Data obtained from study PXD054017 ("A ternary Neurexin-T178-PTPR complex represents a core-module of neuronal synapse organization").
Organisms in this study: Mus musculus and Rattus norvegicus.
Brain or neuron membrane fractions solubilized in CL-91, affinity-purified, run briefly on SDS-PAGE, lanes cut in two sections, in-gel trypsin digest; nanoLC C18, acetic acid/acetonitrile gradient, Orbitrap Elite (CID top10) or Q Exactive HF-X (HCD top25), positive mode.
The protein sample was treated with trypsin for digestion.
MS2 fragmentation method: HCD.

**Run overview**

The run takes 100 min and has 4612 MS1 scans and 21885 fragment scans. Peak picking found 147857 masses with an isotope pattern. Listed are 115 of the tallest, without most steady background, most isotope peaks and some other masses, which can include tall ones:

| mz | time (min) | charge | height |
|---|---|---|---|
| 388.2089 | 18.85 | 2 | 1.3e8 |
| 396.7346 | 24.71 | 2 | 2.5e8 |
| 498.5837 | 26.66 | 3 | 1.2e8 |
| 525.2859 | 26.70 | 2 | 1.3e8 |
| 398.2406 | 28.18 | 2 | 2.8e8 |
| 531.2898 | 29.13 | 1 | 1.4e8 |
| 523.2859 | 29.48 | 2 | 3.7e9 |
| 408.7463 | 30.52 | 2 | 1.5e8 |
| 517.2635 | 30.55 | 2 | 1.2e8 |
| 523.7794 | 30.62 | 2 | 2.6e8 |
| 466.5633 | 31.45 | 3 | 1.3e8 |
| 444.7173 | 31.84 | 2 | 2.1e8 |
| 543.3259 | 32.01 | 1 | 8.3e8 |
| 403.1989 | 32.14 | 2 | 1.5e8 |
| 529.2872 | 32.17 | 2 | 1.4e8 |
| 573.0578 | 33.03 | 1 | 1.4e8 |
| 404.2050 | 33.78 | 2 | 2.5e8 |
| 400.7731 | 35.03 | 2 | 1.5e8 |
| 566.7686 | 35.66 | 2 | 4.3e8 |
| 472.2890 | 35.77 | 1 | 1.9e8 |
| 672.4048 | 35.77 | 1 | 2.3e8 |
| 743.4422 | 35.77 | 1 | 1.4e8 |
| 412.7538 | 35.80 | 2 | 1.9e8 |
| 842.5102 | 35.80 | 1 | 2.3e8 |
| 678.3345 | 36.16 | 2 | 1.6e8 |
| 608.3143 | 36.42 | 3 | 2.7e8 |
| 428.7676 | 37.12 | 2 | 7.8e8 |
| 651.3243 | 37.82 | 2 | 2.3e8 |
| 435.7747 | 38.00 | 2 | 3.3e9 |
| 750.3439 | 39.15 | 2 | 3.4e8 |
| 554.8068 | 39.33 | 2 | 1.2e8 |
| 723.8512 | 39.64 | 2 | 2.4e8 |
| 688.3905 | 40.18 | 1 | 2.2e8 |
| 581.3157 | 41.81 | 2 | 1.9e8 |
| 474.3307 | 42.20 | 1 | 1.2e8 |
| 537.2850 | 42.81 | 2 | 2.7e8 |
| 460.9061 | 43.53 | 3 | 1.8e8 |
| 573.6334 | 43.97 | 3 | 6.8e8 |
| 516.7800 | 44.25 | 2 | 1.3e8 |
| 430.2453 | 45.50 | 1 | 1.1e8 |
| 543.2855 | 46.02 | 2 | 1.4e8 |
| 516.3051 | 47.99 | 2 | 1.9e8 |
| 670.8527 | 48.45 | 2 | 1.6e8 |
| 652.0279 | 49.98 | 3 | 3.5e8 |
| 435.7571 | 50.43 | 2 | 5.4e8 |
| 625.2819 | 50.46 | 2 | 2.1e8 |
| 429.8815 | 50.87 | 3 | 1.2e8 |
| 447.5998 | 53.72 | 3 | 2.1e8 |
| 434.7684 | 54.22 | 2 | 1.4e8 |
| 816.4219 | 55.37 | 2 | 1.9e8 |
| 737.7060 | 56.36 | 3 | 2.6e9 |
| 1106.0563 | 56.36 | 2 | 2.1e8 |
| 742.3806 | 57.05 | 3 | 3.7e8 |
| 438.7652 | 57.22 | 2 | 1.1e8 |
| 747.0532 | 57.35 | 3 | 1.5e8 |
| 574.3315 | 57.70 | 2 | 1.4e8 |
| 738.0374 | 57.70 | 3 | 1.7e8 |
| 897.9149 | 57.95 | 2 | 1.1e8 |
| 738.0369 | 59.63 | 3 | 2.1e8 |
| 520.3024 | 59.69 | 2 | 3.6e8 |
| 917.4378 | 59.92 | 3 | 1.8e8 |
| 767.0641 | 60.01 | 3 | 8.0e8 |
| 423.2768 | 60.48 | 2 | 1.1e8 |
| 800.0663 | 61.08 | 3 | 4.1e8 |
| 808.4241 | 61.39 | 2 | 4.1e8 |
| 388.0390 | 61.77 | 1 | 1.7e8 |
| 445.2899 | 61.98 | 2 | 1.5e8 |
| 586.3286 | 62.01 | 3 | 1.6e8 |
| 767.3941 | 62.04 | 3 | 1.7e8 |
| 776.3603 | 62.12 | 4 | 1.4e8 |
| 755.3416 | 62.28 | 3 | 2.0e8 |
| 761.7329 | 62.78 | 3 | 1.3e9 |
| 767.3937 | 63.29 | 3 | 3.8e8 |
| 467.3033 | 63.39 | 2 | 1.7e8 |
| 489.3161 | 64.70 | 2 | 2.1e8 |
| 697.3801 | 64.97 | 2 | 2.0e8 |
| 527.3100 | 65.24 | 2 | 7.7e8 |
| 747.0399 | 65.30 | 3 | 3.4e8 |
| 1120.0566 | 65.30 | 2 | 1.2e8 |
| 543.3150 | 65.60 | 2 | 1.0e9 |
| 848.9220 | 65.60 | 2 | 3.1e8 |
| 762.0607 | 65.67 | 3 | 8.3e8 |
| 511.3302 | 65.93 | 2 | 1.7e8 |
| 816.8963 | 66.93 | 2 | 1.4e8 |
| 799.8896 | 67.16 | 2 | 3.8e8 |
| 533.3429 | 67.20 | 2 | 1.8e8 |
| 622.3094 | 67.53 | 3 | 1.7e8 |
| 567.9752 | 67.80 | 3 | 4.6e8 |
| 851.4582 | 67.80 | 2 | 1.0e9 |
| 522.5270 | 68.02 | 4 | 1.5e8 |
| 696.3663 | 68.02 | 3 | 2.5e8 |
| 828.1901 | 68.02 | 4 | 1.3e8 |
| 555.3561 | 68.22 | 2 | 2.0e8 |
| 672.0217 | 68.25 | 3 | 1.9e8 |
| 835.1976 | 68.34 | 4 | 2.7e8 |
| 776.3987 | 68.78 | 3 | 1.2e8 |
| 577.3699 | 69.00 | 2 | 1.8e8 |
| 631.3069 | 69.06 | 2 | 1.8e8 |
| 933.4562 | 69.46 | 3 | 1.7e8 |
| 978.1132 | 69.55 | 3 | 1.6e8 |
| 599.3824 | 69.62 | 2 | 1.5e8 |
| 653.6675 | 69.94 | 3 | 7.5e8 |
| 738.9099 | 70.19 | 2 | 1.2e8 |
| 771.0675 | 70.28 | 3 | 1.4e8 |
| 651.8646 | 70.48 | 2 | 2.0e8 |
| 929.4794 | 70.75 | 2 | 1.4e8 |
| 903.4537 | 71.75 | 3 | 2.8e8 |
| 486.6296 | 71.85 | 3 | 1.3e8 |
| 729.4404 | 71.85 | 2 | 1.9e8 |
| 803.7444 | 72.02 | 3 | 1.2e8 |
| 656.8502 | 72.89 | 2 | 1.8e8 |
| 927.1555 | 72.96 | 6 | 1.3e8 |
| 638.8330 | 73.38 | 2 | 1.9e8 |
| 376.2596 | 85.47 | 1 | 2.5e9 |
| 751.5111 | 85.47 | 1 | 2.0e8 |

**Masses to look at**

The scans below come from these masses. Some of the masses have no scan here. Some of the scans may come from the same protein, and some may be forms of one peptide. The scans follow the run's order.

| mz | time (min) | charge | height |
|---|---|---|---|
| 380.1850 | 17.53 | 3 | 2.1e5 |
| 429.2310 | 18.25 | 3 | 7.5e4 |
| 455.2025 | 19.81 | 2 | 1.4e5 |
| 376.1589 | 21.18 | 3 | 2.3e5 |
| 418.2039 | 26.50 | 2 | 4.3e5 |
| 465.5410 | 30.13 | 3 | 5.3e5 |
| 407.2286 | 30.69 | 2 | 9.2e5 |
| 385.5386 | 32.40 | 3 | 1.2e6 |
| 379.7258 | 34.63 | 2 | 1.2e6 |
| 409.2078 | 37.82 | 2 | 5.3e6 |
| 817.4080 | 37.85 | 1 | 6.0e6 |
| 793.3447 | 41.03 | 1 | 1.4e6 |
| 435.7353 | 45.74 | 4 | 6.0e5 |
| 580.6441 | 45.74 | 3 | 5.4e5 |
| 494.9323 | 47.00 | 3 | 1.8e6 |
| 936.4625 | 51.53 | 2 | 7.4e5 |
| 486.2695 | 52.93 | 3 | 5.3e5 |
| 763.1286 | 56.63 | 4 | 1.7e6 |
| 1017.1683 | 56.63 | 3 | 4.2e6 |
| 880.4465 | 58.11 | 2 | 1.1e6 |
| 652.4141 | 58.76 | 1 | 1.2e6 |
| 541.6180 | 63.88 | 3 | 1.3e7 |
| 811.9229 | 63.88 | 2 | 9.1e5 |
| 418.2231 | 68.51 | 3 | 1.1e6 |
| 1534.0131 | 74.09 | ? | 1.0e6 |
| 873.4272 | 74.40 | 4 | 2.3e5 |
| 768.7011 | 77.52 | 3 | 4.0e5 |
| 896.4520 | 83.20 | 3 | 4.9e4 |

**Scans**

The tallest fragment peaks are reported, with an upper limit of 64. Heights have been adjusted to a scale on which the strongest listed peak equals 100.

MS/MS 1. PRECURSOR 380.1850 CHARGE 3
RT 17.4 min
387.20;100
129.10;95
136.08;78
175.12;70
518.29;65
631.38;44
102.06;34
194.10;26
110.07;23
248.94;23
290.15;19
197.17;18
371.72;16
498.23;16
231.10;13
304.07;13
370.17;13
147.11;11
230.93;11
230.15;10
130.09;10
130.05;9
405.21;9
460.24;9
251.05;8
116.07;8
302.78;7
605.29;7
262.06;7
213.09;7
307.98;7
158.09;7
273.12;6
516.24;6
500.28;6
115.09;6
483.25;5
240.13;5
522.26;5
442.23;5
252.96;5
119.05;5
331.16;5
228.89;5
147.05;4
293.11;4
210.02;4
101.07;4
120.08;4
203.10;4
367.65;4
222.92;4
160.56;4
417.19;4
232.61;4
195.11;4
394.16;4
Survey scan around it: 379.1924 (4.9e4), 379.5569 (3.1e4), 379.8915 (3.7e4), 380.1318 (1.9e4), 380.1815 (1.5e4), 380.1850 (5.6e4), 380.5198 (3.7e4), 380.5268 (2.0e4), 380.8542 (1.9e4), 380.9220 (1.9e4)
Matched peaks: 102.06 = E immonium; 136.08 = Y immonium; 158.09 = y1-NH3; 175.12 = y1; 194.10 = y3++; 203.10 = TE-CO internal; 213.09 = PD internal; 230.15 = b2; 231.10 = TE internal; 273.12 = y2-NH3; 290.15 = y2; 293.11 = EY internal; 370.17 = y3-NH3; 387.20 = y3; 394.16 = TEY internal; 442.23 = b4-H2O; 460.24 = b4; 498.23 = y4-H2O; 516.24 = y4; 522.26 = KTEY internal; 605.29 = b5-H2O
Best match: TKTEYEPDR
Confidence: confident
Protein: Neuronal vesicle trafficking-associated protein 1 (Nsg1, P02683, Rattus norvegicus)

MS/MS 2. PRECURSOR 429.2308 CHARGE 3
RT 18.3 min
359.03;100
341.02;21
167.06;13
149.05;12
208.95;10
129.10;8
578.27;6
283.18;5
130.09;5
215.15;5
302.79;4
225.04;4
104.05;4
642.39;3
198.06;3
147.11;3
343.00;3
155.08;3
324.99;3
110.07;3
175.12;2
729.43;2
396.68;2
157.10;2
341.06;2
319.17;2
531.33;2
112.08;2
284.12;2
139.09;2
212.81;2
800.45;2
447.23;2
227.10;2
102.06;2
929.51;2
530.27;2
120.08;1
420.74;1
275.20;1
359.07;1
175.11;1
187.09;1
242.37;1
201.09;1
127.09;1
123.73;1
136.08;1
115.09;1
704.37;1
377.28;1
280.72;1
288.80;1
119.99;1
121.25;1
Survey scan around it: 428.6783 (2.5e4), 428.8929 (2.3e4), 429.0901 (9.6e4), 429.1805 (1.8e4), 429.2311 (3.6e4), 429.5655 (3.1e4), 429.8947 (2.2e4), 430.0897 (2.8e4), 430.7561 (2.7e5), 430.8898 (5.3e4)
Matched peaks: 102.06 = E immonium; 129.10 = y1-H2O; 130.09 = y1-NH3; 147.11 = y1; 175.11 = a2; 215.15 = y4++; 275.20 = y2; 642.39 = y7; 729.43 = y8; 800.45 = y9; 929.51 = y10
Best match: TTGPEASGGVPGKK
Confidence: fairly confident
Protein: Copine-5 (Cpne5, A0A8I6A0U5, Rattus norvegicus)

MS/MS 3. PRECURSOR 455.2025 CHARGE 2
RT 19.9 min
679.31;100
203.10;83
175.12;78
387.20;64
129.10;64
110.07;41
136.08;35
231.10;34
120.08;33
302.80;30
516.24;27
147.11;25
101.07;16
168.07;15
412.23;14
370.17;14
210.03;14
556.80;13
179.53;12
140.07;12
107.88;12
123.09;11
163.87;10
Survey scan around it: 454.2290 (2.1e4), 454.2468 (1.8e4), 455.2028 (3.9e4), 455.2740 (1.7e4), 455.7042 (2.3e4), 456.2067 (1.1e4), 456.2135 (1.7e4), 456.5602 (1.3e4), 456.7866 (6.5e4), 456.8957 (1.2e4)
Compared with scan 1, this peptide measures about 229.14 Da lighter. Recurring here: scan 1's y1, y3 and y4. Shifted by that mass: scan 1's b4 to 231.10 (b2 here).
Matched peaks: 136.08 = Y immonium; 175.12 = y1; 203.10 = a2; 231.10 = b2; 370.17 = y3-NH3; 387.20 = y3; 516.24 = y4; 679.31 = y5
Best match: TEYEPDR
Confidence: fairly confident
Protein: Neuronal vesicle trafficking-associated protein 1 (Nsg1, P02683, Rattus norvegicus)

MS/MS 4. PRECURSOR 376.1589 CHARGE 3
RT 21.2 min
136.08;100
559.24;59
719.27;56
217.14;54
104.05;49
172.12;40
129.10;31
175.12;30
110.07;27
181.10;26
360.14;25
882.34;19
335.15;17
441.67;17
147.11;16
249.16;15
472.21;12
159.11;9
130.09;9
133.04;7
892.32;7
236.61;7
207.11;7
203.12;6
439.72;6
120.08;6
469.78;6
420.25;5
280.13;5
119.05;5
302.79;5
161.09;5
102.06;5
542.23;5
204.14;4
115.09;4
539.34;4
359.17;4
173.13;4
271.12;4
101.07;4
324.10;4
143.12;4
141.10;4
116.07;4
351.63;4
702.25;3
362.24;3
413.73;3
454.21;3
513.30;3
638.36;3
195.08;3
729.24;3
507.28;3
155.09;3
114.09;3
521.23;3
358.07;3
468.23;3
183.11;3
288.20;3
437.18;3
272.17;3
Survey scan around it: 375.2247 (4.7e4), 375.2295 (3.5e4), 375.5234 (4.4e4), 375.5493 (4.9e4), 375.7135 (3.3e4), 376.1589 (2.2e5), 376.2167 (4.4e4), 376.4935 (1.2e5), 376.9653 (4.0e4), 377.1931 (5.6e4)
Matched peaks: 104.05 = M immonium; 110.07 = H immonium; 133.04 = C(cam) immonium; 136.08 = Y immonium; 175.12 = y1; 217.14 = a2; 236.61 = y3++; 271.12 = y4-H2O++; 280.13 = y4++; 324.10 = YC[Carbamidomethyl] internal; 335.15 = y2; 351.63 = y5-NH3++; 360.14 = y5++; 441.67 = y6++; 472.21 = y3; 559.24 = y4; 702.25 = y5-NH3; 719.27 = y5; 882.34 = y6
Best match: MIYC[Carbamidomethyl]SHC[Carbamidomethyl]R
Confidence: confident
Protein: Glypican-4 (Gpc4, P51655, Mus musculus)

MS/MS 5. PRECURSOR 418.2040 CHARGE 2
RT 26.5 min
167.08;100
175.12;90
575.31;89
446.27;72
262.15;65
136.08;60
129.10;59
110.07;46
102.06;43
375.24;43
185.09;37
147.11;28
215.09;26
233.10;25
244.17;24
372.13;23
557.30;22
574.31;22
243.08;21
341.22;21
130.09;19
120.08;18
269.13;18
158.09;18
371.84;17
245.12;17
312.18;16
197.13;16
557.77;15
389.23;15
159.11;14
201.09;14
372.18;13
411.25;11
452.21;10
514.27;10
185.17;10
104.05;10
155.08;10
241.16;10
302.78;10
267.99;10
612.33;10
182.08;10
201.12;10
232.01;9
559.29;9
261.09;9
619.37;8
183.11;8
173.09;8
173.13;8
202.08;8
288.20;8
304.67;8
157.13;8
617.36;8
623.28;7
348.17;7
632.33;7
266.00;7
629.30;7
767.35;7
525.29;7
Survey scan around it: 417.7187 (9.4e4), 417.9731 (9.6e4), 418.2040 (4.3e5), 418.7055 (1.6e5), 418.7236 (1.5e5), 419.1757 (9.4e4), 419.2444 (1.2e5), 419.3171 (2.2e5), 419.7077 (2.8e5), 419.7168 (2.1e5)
Matched peaks: 102.06 = a1; 104.05 = M immonium; 158.09 = y1-NH3; 175.12 = y1; 233.10 = a2; 243.08 = b2-H2O; 245.12 = y2-NH3; 261.09 = b2; 262.15 = y2; 372.13 = b3-H2O; 375.24 = y3; 446.27 = y4; 557.30 = y5-H2O; 575.31 = y5
Best match: EMEALSR
Confidence: confident
Protein: Monocarboxylate transporter 2 (Slc16a7, Q63344, Rattus norvegicus)

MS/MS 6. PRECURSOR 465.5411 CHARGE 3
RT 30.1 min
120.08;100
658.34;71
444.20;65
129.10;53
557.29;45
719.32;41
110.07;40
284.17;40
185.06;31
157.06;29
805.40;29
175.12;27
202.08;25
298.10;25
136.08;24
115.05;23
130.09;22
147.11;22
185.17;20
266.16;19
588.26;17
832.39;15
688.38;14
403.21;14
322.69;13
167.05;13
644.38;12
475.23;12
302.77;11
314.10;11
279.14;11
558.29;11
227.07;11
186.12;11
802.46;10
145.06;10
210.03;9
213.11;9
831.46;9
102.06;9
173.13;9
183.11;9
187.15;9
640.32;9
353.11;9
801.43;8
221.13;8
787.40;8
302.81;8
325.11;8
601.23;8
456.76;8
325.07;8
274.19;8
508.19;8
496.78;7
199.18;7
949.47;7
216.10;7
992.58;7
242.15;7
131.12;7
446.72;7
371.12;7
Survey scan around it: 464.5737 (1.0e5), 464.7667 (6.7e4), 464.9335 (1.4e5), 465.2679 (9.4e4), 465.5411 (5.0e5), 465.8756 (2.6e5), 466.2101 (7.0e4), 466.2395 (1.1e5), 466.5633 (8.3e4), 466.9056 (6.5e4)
Matched peaks: 102.06 = E immonium; 110.07 = H immonium; 120.08 = F immonium; 129.10 = y1-H2O; 130.09 = y1-NH3; 145.06 = GS internal; 147.11 = y1; 185.06 = b2-NH3; 202.08 = b2; 266.16 = y2-H2O; 284.17 = y2; 298.10 = C[Carbamidomethyl]H internal; 314.10 = b3-NH3; 403.21 = y6++; 444.20 = y3; 446.72 = y7++; 475.23 = y8++; 557.29 = y4; 588.26 = y10-H2O++; 640.32 = y5-H2O; 658.34 = y5; 787.40 = y6-H2O; 805.40 = y6; 949.47 = y8
Best match: SNEDGSFTIC[Carbamidomethyl]HK
Confidence: confident
Protein: Copine-8 (Cpne8, Q9DC53, Mus musculus)

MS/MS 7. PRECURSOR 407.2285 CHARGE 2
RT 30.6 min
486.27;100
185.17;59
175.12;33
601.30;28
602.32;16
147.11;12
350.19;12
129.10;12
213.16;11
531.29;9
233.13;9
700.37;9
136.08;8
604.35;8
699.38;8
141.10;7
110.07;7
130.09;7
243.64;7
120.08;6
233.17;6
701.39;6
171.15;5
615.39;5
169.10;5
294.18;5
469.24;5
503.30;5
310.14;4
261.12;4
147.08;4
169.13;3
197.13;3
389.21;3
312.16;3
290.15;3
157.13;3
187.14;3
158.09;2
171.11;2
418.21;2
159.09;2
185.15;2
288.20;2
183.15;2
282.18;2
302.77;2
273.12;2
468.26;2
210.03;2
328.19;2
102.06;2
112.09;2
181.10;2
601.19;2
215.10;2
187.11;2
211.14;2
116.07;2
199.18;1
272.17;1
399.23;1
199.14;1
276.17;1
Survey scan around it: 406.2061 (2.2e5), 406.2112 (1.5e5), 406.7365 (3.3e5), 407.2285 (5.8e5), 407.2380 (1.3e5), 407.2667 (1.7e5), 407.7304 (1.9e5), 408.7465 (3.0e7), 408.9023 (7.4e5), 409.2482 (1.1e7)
Matched peaks: 112.09 = R-NH3 immonium; 158.09 = y1-NH3; 169.13 = PV-CO internal; 175.12 = y1; 185.17 = a2; 187.11 = VD-CO internal; 197.13 = PV internal; 213.16 = b2; 215.10 = VD internal; 243.64 = y4++; 273.12 = y2-NH3; 290.15 = y2; 312.16 = VDP internal; 328.19 = b3; 389.21 = y3; 468.26 = y4-H2O; 469.24 = y4-NH3; 486.27 = y4; 601.30 = y5; 700.37 = y6
Best match: LVDPVDR
Confidence: confident
Protein: Large ribosomal subunit protein uL24m (Mrpl24, Q9CQ06, Mus musculus)

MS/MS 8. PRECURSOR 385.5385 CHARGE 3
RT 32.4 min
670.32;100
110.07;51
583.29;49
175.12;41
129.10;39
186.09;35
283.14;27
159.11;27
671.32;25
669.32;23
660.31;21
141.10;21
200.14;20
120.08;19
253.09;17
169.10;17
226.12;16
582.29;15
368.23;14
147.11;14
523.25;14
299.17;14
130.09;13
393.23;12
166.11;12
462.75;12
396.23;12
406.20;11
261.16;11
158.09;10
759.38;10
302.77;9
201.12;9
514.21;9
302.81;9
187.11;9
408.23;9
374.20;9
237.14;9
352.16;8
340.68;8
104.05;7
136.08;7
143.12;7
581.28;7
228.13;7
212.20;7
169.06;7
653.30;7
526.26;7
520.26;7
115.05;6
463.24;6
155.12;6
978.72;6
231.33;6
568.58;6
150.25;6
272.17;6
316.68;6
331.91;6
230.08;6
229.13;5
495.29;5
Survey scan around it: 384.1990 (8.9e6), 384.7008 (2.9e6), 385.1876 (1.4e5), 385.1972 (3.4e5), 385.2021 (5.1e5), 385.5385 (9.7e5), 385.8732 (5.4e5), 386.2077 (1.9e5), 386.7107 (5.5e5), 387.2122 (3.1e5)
Matched peaks: 110.07 = H immonium; 120.08 = F immonium; 129.10 = y1-H2O; 130.09 = y1-NH3; 141.10 = a2; 147.11 = y1; 169.10 = b2; 261.16 = y2; 283.14 = b3; 299.17 = ANI internal; 316.68 = b6++; 352.16 = VHD internal; 368.23 = a4; 374.20 = b7++; 396.23 = b4; 408.23 = y3; 495.29 = b5; 514.21 = HDFN internal; 523.25 = y4; 660.31 = y5; 759.38 = y6
Best match: PANIVHDFNK
Confidence: confident
Protein: Integral membrane protein 2B (Itm2b, Q5XIE8, Rattus norvegicus)

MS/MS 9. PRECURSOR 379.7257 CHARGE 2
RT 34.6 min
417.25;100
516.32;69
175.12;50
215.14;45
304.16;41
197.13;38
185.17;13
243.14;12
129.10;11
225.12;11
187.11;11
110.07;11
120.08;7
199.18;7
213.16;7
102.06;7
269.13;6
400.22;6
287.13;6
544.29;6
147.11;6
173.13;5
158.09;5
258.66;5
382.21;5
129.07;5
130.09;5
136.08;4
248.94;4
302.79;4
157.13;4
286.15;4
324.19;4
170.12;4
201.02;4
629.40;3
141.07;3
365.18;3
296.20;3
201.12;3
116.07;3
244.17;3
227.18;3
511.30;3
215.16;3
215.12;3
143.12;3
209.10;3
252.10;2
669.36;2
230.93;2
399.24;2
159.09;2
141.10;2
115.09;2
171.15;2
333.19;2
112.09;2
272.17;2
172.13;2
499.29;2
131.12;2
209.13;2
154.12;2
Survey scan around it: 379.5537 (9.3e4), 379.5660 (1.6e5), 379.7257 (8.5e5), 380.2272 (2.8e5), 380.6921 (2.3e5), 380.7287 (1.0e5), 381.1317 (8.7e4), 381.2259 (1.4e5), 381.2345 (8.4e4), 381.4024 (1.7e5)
Matched peaks: 102.06 = a1; 129.10 = y1-H2O; 130.09 = y1-NH3; 147.11 = y1; 185.17 = LV-CO internal; 201.12 = y2-NH3; 209.13 = y4++; 213.16 = LV internal; 215.14 = a2; 225.12 = b2-H2O; 243.14 = b2; 258.66 = y5++; 324.19 = b3-H2O; 399.24 = y4-H2O; 400.22 = y4-NH3; 417.25 = y4; 499.29 = y5-NH3; 516.32 = y5; 629.40 = y6
Best match: ELVAQAK
Confidence: tentative
Protein: Bcl-2-related ovarian killer protein (Bok, O35425, Mus musculus), if the peptide is right

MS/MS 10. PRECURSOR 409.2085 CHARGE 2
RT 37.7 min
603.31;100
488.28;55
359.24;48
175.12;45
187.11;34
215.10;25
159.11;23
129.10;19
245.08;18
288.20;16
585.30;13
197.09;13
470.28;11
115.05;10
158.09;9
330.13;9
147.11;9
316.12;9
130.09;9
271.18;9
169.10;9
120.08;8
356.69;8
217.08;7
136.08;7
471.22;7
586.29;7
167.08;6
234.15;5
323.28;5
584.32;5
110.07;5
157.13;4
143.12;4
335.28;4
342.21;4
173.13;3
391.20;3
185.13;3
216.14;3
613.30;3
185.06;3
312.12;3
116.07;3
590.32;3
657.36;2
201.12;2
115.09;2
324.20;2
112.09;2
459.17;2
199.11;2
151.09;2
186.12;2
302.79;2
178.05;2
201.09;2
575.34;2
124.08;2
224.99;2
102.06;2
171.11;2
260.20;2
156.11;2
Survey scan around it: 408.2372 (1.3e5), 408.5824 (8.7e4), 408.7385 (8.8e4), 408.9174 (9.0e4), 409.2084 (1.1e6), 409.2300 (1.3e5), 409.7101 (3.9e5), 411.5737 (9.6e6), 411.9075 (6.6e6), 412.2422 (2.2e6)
Matched peaks: 102.06 = a1; 112.09 = R-NH3 immonium; 158.09 = y1-NH3; 175.12 = y1; 201.09 = b2; 271.18 = y2-NH3; 288.20 = y2; 312.12 = b3-H2O; 330.13 = b3; 342.21 = y3-NH3; 359.24 = y3; 459.17 = b4; 470.28 = y4-H2O; 488.28 = y4
Best match: EAEEALR
Confidence: fairly confident
Runners-up: EEAEALR - doubtful
More than one peptide fits the precursor and some of the fragments.
Protein: Transcription initiation factor TFIID subunit 5 (Taf5, Q8C092, Mus musculus)

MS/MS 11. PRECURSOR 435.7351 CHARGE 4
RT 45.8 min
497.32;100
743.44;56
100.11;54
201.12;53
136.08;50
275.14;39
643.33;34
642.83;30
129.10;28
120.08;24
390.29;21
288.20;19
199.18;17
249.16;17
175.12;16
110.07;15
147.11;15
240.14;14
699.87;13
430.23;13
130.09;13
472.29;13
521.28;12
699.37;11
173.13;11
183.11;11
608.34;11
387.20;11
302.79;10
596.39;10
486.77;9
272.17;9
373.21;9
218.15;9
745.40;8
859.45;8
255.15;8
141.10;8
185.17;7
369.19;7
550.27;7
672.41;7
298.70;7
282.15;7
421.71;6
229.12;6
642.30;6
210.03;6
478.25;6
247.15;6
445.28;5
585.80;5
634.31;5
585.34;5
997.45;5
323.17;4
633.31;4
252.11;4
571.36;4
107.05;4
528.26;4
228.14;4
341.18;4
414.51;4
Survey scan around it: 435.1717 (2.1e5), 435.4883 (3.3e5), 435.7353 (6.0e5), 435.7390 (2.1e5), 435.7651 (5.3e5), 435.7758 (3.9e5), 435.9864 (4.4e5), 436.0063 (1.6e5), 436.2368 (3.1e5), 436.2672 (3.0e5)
Matched peaks: 110.07 = H immonium; 120.08 = F immonium; 129.10 = y1-H2O; 130.09 = y1-NH3; 136.08 = Y immonium; 147.11 = y1; 201.12 = y2-NH3; 218.15 = y2; 240.14 = b2-H2O; 373.21 = y6++; 387.20 = b3-H2O; 421.71 = y7-NH3++; 430.23 = y7++; 445.28 = y4; 478.25 = y8-NH3++; 486.77 = y8++; 528.26 = INHY internal; 550.27 = b4-H2O; 608.34 = y5; 745.40 = y6; 859.45 = y7
Best match: EKFYTVINHYNLAK
Confidence: confident
Protein: Neuronal vesicle trafficking-associated protein 1 (Nsg1, P02683, Rattus norvegicus)

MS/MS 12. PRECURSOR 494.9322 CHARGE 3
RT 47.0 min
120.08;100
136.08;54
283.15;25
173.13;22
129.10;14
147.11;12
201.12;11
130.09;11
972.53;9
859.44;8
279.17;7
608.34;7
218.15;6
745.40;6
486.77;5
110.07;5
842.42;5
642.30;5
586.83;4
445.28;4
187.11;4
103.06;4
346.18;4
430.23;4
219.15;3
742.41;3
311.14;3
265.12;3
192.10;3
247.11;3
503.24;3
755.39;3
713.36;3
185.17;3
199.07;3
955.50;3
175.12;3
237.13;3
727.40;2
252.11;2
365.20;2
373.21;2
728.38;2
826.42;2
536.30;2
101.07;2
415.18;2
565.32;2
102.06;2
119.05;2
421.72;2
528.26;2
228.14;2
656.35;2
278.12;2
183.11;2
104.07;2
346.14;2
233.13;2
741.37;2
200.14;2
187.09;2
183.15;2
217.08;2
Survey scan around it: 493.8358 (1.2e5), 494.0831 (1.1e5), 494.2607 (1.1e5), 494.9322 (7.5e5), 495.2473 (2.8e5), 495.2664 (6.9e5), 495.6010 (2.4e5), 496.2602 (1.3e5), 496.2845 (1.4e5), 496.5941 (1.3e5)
Relative to scan 11, this peptide measures about 257.14 Da lighter. Recurring here: that scan's y2, y4, y5, y6, y6++, y7, y7++ and y8++.
Matched peaks: 110.07 = H immonium; 120.08 = F immonium; 129.10 = y1-H2O; 130.09 = y1-NH3; 136.08 = Y immonium; 147.11 = y1; 200.14 = y2-H2O; 201.12 = y2-NH3; 218.15 = y2; 228.14 = IN internal; 237.13 = YT-CO internal; 247.11 = YT-H2O internal; 252.11 = NH internal; 265.12 = YT internal; 278.12 = YN internal; 283.15 = a2; 311.14 = b2; 365.20 = INH internal; 373.21 = y6++; 415.18 = NHY internal; 421.72 = y7-NH3++; 430.23 = y7++; 445.28 = y4; 486.77 = y8++; 536.30 = y9++; 586.83 = y10++; 608.34 = y5; 728.38 = y6-NH3; 745.40 = y6; 842.42 = y7-NH3; 859.44 = y7; 955.50 = y8-NH3; 972.53 = y8
Best match: FYTVINHYNLAK
Confidence: confident
Protein: Neuronal vesicle trafficking-associated protein 1 (Nsg1, P02683, Rattus norvegicus)

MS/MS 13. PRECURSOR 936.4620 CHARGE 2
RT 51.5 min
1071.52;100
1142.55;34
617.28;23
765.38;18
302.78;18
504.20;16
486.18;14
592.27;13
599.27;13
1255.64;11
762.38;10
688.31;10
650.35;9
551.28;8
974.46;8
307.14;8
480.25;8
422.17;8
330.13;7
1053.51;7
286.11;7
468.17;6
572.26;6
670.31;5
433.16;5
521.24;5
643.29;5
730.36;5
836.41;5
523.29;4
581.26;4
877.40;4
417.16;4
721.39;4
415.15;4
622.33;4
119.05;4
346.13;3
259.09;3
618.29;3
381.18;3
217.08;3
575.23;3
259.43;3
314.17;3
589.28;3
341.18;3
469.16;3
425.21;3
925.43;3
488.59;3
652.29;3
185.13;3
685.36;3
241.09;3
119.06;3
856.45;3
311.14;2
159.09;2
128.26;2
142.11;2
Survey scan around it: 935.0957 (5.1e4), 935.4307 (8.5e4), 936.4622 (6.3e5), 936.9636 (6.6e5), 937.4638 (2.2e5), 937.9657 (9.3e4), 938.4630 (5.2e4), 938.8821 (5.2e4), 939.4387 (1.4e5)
Matched peaks: 185.13 = AL internal; 217.08 = SE internal; 259.09 = EE internal; 286.11 = b3-H2O; 307.14 = y2; 314.17 = EAL internal; 330.13 = EEA internal; 346.13 = SEE internal; 381.18 = APPD internal; 415.15 = b4-H2O; 422.17 = y3; 433.16 = b4; 480.25 = PPDAV internal; 486.18 = b5-H2O; 504.20 = b5; 521.24 = y4; 551.28 = PPDAVA internal; 589.28 = a6; 592.27 = y5; 599.27 = b6-H2O; 617.28 = b6; 730.36 = b7; 762.38 = y7; 877.40 = y8; 974.46 = y9; 1053.51 = y10-H2O; 1071.52 = y10; 1142.55 = y11; 1255.64 = y12
Best match: SSEEALIAPPDAVAVDC[Carbamidomethyl]K
Confidence: confident
Protein: Integral membrane protein 2B (Itm2b, Q5XIE8, Rattus norvegicus)

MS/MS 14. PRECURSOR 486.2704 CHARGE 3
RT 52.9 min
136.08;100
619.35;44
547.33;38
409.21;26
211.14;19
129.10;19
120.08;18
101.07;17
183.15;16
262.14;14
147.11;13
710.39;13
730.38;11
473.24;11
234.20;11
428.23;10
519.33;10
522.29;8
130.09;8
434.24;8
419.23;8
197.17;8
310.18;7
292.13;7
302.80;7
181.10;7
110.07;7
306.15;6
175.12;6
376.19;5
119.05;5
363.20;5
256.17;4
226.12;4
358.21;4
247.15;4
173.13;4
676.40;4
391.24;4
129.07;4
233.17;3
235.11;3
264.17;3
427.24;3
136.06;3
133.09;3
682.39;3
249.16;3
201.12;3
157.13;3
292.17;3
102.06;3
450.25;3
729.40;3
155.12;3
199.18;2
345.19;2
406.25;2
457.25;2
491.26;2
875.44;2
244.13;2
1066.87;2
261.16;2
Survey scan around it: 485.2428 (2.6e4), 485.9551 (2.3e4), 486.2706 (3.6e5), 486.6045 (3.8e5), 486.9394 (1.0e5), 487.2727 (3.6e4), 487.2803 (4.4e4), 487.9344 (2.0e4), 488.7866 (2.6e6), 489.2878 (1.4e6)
Matched peaks: 101.07 = Q immonium; 120.08 = F immonium; 129.10 = y1-H2O; 130.09 = y1-NH3; 136.08 = Y immonium; 147.11 = y1; 183.15 = PL-CO internal; 211.14 = PL internal; 226.12 = QP internal; 235.11 = YA internal; 256.17 = AAL internal; 262.14 = y2; 264.17 = a2; 292.13 = YQ internal; 292.17 = b2; 306.15 = YAA internal; 310.18 = y5++; 345.19 = b3-H2O; 358.21 = PLF internal; 363.20 = b3; 376.19 = LFD internal; 406.25 = a4; 409.21 = y3; 419.23 = YAAL internal; 434.24 = b4; 473.24 = PLFD internal; 519.33 = a5; 522.29 = y4; 547.33 = b5; 619.35 = y5; 682.39 = a6; 710.39 = b6; 730.38 = y6-NH3
Best match: KYAALYQPLFDK
Confidence: confident
Protein: Nucleosome assembly protein 1-like 4 (Nap1l4, Q5U2Z3, Rattus norvegicus)

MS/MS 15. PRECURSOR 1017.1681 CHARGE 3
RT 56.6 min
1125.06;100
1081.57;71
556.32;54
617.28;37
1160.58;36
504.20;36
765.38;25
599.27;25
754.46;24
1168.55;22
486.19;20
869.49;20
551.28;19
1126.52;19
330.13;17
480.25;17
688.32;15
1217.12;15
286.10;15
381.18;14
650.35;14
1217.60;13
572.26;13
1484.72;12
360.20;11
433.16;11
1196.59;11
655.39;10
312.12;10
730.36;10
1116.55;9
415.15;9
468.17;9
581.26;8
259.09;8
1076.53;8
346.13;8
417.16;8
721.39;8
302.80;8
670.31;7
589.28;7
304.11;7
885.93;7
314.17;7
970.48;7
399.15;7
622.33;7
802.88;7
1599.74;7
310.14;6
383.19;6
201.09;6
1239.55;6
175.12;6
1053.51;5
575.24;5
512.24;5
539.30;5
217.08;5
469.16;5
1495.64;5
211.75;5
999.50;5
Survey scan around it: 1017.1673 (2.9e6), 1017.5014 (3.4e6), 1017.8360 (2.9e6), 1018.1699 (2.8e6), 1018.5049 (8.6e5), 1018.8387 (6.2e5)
Compared with scan 13, this peptide measures about 1177.57 Da heavier. Recurring here: scan 13's b4, b5, b6 and b7. Shifted by that mass: that scan's y2 to 1484.72 (y13 here), y3 to 1599.74 (y14 here).
Matched peaks: 175.12 = y1; 201.09 = EA internal; 217.08 = SE internal; 259.09 = EE internal; 286.10 = b3-H2O; 304.11 = b3; 310.14 = PPD internal; 312.12 = EEA-H2O internal; 314.17 = EAL internal; 330.13 = EEA internal; 346.13 = SEE internal; 360.20 = y3; 381.18 = APPD internal; 383.19 = PDAV internal; 415.15 = b4-H2O; 417.16 = SEEA internal; 433.16 = b4; 480.25 = PPDAV internal; 486.19 = b5-H2O; 504.20 = b5; 539.30 = y5-NH3; 551.28 = PPDAVA internal; 556.32 = y5; 589.28 = a6; 599.27 = b6-H2O; 617.28 = b6; 655.39 = y6; 730.36 = b7; 754.46 = y7; 869.49 = y8; 970.48 = y18++; 1076.53 = y20++; 1081.57 = y10; 1116.55 = y21-NH3++; 1125.06 = y21++; 1160.58 = y22++; 1196.59 = y11; 1217.12 = y23++; 1484.72 = y13; 1599.74 = y14
Best match: SSEEALIAPPDAVAVDC[Carbamidomethyl]KDPDDVVPVGQR
Confidence: confident
Protein: Integral membrane protein 2B (Itm2b, Q5XIE8, Rattus norvegicus)

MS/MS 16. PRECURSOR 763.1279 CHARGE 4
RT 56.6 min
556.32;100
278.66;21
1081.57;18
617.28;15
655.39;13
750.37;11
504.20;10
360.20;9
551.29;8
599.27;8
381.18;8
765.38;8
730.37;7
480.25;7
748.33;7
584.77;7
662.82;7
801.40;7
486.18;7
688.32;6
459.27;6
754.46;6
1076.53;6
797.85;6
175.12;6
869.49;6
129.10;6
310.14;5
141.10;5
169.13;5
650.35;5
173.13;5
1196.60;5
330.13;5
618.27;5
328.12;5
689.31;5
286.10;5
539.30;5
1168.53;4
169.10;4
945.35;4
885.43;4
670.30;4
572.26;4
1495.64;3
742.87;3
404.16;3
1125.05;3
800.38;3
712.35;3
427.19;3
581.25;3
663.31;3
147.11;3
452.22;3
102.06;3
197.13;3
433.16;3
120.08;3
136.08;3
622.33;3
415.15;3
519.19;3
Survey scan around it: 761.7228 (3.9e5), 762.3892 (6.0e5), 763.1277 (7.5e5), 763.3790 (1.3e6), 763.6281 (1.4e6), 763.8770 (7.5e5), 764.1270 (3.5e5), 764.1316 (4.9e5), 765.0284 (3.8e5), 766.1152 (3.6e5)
The same neutral mass as scan 15, in a different charge state and at about the same time. The peaks in common include that scan's y5, y6, y7, y8, y10, y11, y20++ and y21++.
Matched peaks: 102.06 = E immonium; 141.10 = AP-CO internal; 169.10 = AP internal; 169.13 = VP-CO internal; 175.12 = y1; 197.13 = VP internal; 278.66 = y5++; 286.10 = b3-H2O; 310.14 = PPD internal; 328.12 = DPD internal; 330.13 = EEA internal; 360.20 = y3; 381.18 = APPD internal; 404.16 = DC[Carbamidomethyl]K internal; 415.15 = b4-H2O; 433.16 = b4; 459.27 = y4; 480.25 = PPDAV internal; 486.18 = b5-H2O; 504.20 = b5; 519.19 = DC[Carbamidomethyl]KD internal; 539.30 = y5-NH3; 551.29 = PPDAVA internal; 556.32 = y5; 599.27 = b6-H2O; 617.28 = b6; 655.39 = y6; 712.35 = b7-H2O; 730.37 = b7; 742.87 = y13++; 750.37 = y21+++; 754.46 = y7; 800.38 = y14++; 801.40 = b8; 869.49 = y8; 885.43 = y16++; 1076.53 = y20++; 1081.57 = y10; 1125.05 = y21++; 1196.60 = y11
Best match: SSEEALIAPPDAVAVDC[Carbamidomethyl]KDPDDVVPVGQR
Confidence: confident
Protein: Integral membrane protein 2B (Itm2b, Q5XIE8, Rattus norvegicus)

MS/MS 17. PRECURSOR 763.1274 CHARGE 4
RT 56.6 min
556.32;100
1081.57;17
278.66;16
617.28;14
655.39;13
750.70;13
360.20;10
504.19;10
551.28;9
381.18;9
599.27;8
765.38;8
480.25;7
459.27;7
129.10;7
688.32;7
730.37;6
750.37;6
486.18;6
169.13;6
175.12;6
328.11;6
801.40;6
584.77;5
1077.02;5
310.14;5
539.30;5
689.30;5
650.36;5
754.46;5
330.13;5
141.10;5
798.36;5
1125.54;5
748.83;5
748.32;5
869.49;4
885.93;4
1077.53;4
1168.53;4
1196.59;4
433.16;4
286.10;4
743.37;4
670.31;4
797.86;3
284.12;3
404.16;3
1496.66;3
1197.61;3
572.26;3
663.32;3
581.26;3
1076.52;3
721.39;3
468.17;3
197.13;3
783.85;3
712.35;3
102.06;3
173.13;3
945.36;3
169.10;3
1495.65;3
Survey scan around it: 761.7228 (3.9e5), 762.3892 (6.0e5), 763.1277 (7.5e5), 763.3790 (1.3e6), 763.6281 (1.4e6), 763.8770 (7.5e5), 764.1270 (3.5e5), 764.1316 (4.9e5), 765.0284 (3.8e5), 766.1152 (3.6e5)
The same neutral mass as scan 15, at another charge and at about the same time. Recurring here: that scan's y3, y5, y6, y7, y8, y10, y11 and y20++.
Matched peaks: 102.06 = E immonium; 141.10 = AP-CO internal; 169.10 = AP internal; 169.13 = VP-CO internal; 175.12 = y1; 197.13 = VP internal; 278.66 = y5++; 284.12 = PDA internal; 286.10 = b3-H2O; 310.14 = PPD internal; 328.11 = DPD internal; 330.13 = EEA internal; 360.20 = y3; 381.18 = APPD internal; 404.16 = DC[Carbamidomethyl]K internal; 433.16 = b4; 459.27 = y4; 480.25 = PPDAV internal; 486.18 = b5-H2O; 504.19 = b5; 539.30 = y5-NH3; 551.28 = PPDAVA internal; 556.32 = y5; 599.27 = b6-H2O; 617.28 = b6; 655.39 = y6; 730.37 = b7; 750.37 = y21+++; 750.70 = y21+++ iso1; 754.46 = y7; 801.40 = b8; 869.49 = y8; 1076.52 = y20++; 1077.02 = y20++ iso1; 1081.57 = y10; 1196.59 = y11
Best match: SSEEALIAPPDAVAVDC[Carbamidomethyl]KDPDDVVPVGQR
Confidence: confident
Protein: Integral membrane protein 2B (Itm2b, Q5XIE8, Rattus norvegicus)

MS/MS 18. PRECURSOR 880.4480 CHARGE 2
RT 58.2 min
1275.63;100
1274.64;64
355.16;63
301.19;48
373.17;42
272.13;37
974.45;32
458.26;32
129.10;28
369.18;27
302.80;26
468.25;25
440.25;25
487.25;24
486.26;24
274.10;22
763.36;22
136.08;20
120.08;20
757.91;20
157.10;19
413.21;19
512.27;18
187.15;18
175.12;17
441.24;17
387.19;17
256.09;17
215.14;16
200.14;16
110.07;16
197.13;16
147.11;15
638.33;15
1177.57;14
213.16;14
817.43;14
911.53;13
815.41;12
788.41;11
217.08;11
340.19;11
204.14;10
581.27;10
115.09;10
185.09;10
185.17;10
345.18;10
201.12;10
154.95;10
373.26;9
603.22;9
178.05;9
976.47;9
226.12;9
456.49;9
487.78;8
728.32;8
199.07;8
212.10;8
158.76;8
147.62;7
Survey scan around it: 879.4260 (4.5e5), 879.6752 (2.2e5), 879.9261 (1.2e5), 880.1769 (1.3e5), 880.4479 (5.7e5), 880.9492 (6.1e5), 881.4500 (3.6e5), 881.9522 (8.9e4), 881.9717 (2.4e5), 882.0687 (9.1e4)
Matched peaks: 120.08 = F immonium; 129.10 = a2; 147.11 = y1; 157.10 = b2; 185.09 = PS internal; 187.15 = TI-CO internal; 197.13 = TI-H2O internal; 199.07 = DT-H2O internal; 204.14 = y2; 215.14 = TI internal; 217.08 = DT internal; 256.09 = GDT-H2O internal; 272.13 = b3; 274.10 = GDT internal; 301.19 = y3; 345.18 = a4; 355.16 = b4-H2O; 373.17 = b4; 387.19 = GDTI internal; 413.21 = y4-NH3; 458.26 = a5; 468.25 = b5-H2O; 486.26 = b5; 487.25 = y5; 512.27 = PSVEV internal; 763.36 = y7; 974.45 = y9-NH3; 1177.57 = y11; 1274.64 = y12
Best match: VGDTIPSVEVFEGEPGK
Confidence: confident
Protein: Peroxiredoxin-5, mitochondrial (Prdx5, Q9R063, Rattus norvegicus)

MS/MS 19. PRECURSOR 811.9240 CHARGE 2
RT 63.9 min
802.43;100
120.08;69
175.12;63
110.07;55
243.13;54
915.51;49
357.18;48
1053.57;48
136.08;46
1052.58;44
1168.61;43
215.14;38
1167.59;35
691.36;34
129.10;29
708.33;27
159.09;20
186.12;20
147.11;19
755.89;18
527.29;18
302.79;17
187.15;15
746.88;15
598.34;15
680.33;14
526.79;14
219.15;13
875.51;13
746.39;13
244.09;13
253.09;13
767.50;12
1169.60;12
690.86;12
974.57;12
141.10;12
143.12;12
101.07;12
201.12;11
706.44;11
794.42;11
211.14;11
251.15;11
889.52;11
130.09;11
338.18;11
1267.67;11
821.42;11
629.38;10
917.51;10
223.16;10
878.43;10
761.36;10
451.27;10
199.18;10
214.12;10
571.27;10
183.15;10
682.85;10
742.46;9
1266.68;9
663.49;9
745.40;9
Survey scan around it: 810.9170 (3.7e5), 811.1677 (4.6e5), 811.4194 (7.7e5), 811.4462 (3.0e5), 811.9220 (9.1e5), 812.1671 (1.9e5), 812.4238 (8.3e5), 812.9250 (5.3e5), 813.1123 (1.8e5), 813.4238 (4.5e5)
Matched peaks: 110.07 = H immonium; 120.08 = F immonium; 136.08 = Y immonium; 175.12 = y1; 186.12 = NV-CO internal; 214.12 = NV internal; 215.14 = a2; 223.16 = HL-CO internal; 243.13 = b2; 244.09 = EN internal; 251.15 = HL internal; 253.09 = DH internal; 338.18 = y2; 357.18 = b3; 451.27 = y3; 526.79 = y8++; 571.27 = b5; 598.34 = y4; 690.86 = y11++; 708.33 = b6; 745.40 = y5; 746.88 = y12-NH3++; 802.43 = y6; 821.42 = b7; 878.43 = b8; 915.51 = y7; 1052.58 = y8; 1053.57 = y8 iso1; 1167.59 = y9; 1266.68 = y10; 1267.67 = b11-H2O
Best match: IENVDHLGFFIYR
Confidence: confident
Protein: Integral membrane protein 2B (Itm2b, Q5XIE8, Rattus norvegicus)

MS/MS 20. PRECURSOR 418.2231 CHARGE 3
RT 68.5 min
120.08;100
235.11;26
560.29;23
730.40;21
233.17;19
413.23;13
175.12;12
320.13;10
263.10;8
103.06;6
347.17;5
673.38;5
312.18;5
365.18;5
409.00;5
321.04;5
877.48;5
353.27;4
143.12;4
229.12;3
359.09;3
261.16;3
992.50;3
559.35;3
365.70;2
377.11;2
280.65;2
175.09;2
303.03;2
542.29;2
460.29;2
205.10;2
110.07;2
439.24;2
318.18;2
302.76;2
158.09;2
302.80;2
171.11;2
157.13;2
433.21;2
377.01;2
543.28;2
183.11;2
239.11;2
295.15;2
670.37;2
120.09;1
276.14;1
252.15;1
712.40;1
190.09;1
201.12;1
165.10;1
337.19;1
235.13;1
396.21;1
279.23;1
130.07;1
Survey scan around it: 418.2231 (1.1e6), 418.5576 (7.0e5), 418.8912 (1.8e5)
Matched peaks: 110.07 = H immonium; 120.08 = F immonium; 143.12 = GL-CO internal; 158.09 = y1-NH3; 171.11 = GL internal; 175.12 = y1; 201.12 = LD-CO internal; 205.10 = FG internal; 229.12 = LD internal; 233.17 = a2; 235.11 = DF-CO internal; 239.11 = TH internal; 261.16 = b2; 263.10 = DF internal; 280.65 = y4++; 295.15 = y2-NH3; 312.18 = y2; 318.18 = FGL internal; 320.13 = DFG internal; 337.19 = y5++; 365.70 = y6++; 396.21 = y3-NH3; 413.23 = y3; 433.21 = LDFG internal; 439.24 = y7++; 542.29 = y4-H2O; 543.28 = y4-NH3; 560.29 = y4; 673.38 = y5; 712.40 = y6-H2O; 730.40 = y6; 877.48 = y7; 992.50 = y8
Best match: FLDFGLFTHR
Confidence: confident
Protein: Monocarboxylate transporter 2 (Slc16a7, Q63344, Rattus norvegicus)

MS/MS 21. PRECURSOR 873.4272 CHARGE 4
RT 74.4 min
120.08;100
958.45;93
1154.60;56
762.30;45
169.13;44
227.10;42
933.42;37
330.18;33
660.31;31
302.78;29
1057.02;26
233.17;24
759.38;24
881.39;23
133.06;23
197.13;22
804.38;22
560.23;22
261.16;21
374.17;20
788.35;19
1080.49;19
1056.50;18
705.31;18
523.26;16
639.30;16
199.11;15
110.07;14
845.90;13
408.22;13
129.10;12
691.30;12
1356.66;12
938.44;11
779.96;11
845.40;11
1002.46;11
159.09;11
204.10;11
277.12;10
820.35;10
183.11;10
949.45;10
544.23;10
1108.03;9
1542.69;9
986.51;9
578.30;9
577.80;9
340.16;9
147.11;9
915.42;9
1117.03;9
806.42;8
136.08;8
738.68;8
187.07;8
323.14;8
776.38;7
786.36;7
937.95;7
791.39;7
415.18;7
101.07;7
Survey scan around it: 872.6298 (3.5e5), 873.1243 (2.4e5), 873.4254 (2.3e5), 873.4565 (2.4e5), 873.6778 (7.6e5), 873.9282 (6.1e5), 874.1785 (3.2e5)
Against scan 8, the neutral mass is about 2336.09 Da heavier. Shared peaks include that scan's y1, y3, y4, y5 and y6.
Matched peaks: 110.07 = H immonium; 120.08 = F immonium; 129.10 = y1-H2O; 147.11 = y1; 169.13 = VP-CO internal; 187.07 = DA internal; 197.13 = VP internal; 199.11 = PE-CO internal; 227.10 = PE internal; 233.17 = a2; 261.16 = b2; 277.12 = FE internal; 374.17 = PEF internal; 408.22 = y3; 415.18 = EDAV internal; 523.26 = y4; 560.23 = PEFAD internal; 577.80 = y10++; 639.30 = y17+++; 660.31 = y5; 705.31 = b6; 759.38 = y6; 776.38 = a7; 786.36 = b7-H2O; 804.38 = b7; 845.40 = y15++; 845.90 = y15++ iso1; 915.42 = b8-H2O; 933.42 = b8; 949.45 = y17-H2O++; 958.45 = y17++; 986.51 = y8; 1056.50 = y19++; 1080.49 = b9; 1154.60 = y10; 1356.66 = y12
Best match: IFEEDAVEFISVPVPEFADSDPANIVHDFNK
Confidence: confident
Protein: Integral membrane protein 2B (Itm2b, Q5XIE8, Rattus norvegicus)

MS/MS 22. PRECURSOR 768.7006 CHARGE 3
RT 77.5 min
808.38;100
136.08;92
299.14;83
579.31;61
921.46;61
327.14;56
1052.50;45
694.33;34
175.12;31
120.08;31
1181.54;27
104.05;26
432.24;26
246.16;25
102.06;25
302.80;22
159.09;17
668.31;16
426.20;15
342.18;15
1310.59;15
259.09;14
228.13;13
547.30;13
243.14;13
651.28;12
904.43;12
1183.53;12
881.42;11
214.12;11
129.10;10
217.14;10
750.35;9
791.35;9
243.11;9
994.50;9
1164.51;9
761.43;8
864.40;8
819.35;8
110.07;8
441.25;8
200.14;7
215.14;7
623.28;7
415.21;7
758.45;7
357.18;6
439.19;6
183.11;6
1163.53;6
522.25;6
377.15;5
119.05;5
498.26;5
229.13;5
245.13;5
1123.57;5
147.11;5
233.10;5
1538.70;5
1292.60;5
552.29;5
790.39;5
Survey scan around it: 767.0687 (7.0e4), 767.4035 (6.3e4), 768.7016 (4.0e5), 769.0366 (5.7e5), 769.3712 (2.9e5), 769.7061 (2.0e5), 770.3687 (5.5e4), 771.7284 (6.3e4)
Matched peaks: 102.06 = E immonium; 104.05 = M immonium; 120.08 = F immonium; 136.08 = Y immonium; 159.09 = W immonium; 175.12 = y1; 200.14 = NL-CO internal; 214.12 = NV internal; 215.14 = LE-CO internal; 217.14 = ML-CO internal; 228.13 = NL internal; 229.13 = y2-NH3; 243.11 = AGN internal; 243.14 = LE internal; 245.13 = ML internal; 246.16 = y2; 259.09 = EE internal; 299.14 = a2; 327.14 = b2; 342.18 = VAGN internal; 357.18 = NLE internal; 377.15 = NDF internal; 415.21 = y3-NH3; 426.20 = b3; 432.24 = y3; 441.25 = NVNL internal; 579.31 = y4; 651.28 = b6-NH3; 668.31 = b6; 694.33 = y5; 750.35 = b7-NH3; 791.35 = y6-NH3; 808.38 = y6; 864.40 = b8-NH3; 881.42 = b8; 904.43 = y15++; 921.46 = y7; 994.50 = b9; 1052.50 = y8; 1163.53 = y9-H2O; 1164.51 = y9-NH3; 1181.54 = y9; 1310.59 = y10
Best match: YYVAGNVNLEEMLNDFWAR
Confidence: confident
Protein: Glypican-4 (Gpc4, P51655, Mus musculus)

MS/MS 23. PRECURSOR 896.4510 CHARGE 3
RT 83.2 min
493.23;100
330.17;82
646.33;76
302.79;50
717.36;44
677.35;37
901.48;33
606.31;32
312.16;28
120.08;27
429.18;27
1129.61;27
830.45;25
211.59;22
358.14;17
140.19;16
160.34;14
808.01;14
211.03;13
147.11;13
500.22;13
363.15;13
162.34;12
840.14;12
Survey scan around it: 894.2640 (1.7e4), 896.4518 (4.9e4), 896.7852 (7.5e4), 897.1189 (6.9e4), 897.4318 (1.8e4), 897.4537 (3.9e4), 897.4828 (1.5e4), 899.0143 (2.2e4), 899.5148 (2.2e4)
Matched peaks: 120.08 = F immonium; 147.11 = y1; 312.16 = b3-H2O; 330.17 = b3; 358.14 = PME internal; 429.18 = APME internal; 493.23 = b4; 500.22 = PMEAA internal; 606.31 = b5; 646.33 = y6; 677.35 = b6; 717.36 = y7; 830.45 = y8; 901.48 = y9; 1129.61 = y11
Best match: [Formyl]-TSLYLAASASAEFFADIALAPMEAAK
Confidence: tentative
Protein: Solute carrier family 25 member 3 (Slc25a3, P16036, Rattus norvegicus), if the peptide is right

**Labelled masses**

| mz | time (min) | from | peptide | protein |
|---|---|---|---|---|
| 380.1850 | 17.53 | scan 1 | TKTEYEPDR | Nsg1 |
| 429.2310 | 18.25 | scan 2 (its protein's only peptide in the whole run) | TTGPEASGGVPGKK | Cpne5 (rests on one peptide) |
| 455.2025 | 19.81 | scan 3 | TEYEPDR | Nsg1 |
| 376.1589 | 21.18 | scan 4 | MIYC[Carbamidomethyl]SHC[Carbamidomethyl]R | Gpc4 |
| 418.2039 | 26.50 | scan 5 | EMEALSR | Slc16a7 |
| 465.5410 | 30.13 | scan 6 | SNEDGSFTIC[Carbamidomethyl]HK | Cpne8 |
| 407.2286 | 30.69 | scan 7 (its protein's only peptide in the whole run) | LVDPVDR | Mrpl24 (rests on one peptide) |
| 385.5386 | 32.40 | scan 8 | PANIVHDFNK | Itm2b |
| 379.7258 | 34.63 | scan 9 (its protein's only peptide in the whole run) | ELVAQAK (only a guess) | Bok, if the peptide is right (rests on one peptide) |
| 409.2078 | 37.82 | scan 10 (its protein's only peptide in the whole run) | EAEEALR | Taf5 (rests on one peptide) |
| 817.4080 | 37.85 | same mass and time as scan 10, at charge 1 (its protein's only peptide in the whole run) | EAEEALR | Taf5 (rests on one peptide) |
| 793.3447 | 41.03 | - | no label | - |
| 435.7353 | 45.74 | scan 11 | EKFYTVINHYNLAK | Nsg1 |
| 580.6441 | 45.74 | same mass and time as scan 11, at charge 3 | EKFYTVINHYNLAK | Nsg1 |
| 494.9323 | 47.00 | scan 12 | FYTVINHYNLAK | Nsg1 |
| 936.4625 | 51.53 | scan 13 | SSEEALIAPPDAVAVDC[Carbamidomethyl]K | Itm2b |
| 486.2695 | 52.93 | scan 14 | KYAALYQPLFDK | Nap1l4 |
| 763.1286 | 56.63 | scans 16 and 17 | SSEEALIAPPDAVAVDC[Carbamidomethyl]KDPDDVVPVGQR | Itm2b |
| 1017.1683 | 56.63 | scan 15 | SSEEALIAPPDAVAVDC[Carbamidomethyl]KDPDDVVPVGQR | Itm2b |
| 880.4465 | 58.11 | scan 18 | VGDTIPSVEVFEGEPGK | Prdx5 |
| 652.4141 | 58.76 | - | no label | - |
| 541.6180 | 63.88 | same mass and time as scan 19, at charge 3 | IENVDHLGFFIYR | Itm2b |
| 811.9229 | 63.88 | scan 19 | IENVDHLGFFIYR | Itm2b |
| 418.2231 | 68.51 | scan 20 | FLDFGLFTHR | Slc16a7 |
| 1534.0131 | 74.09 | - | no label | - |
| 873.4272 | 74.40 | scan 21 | IFEEDAVEFISVPVPEFADSDPANIVHDFNK | Itm2b |
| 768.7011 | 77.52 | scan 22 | YYVAGNVNLEEMLNDFWAR | Gpc4 |
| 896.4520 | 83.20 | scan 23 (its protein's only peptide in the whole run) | [Formyl]-TSLYLAASASAEFFADIALAPMEAAK (only a guess) | Slc25a3, if the peptide is right (rests on one peptide) |

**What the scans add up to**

- Scans 1, 3, 11 and 12: 4 peptides of Neuronal vesicle trafficking-associated protein 1 (Nsg1, P02683, Rattus norvegicus). These scans cover residues 48-56 and 141-154 of its 185 residues.
- Scans 4 and 22: 2 peptides of Glypican-4 (Gpc4, P51655, Mus musculus). These scans cover residues 149-167 and 251-258 of its 557 residues.
- Scans 5 and 20: 2 peptides of Monocarboxylate transporter 2 (Slc16a7, Q63344, Rattus norvegicus). These scans cover residues 240-249 and 457-463 of its 489 residues.
- Scans 8, 13, 15, 16, 17, 19 and 21: 5 peptides of Integral membrane protein 2B (Itm2b, Q5XIE8, Rattus norvegicus). These scans cover residues 22-50, 121-151 and 209-221 of its 266 residues.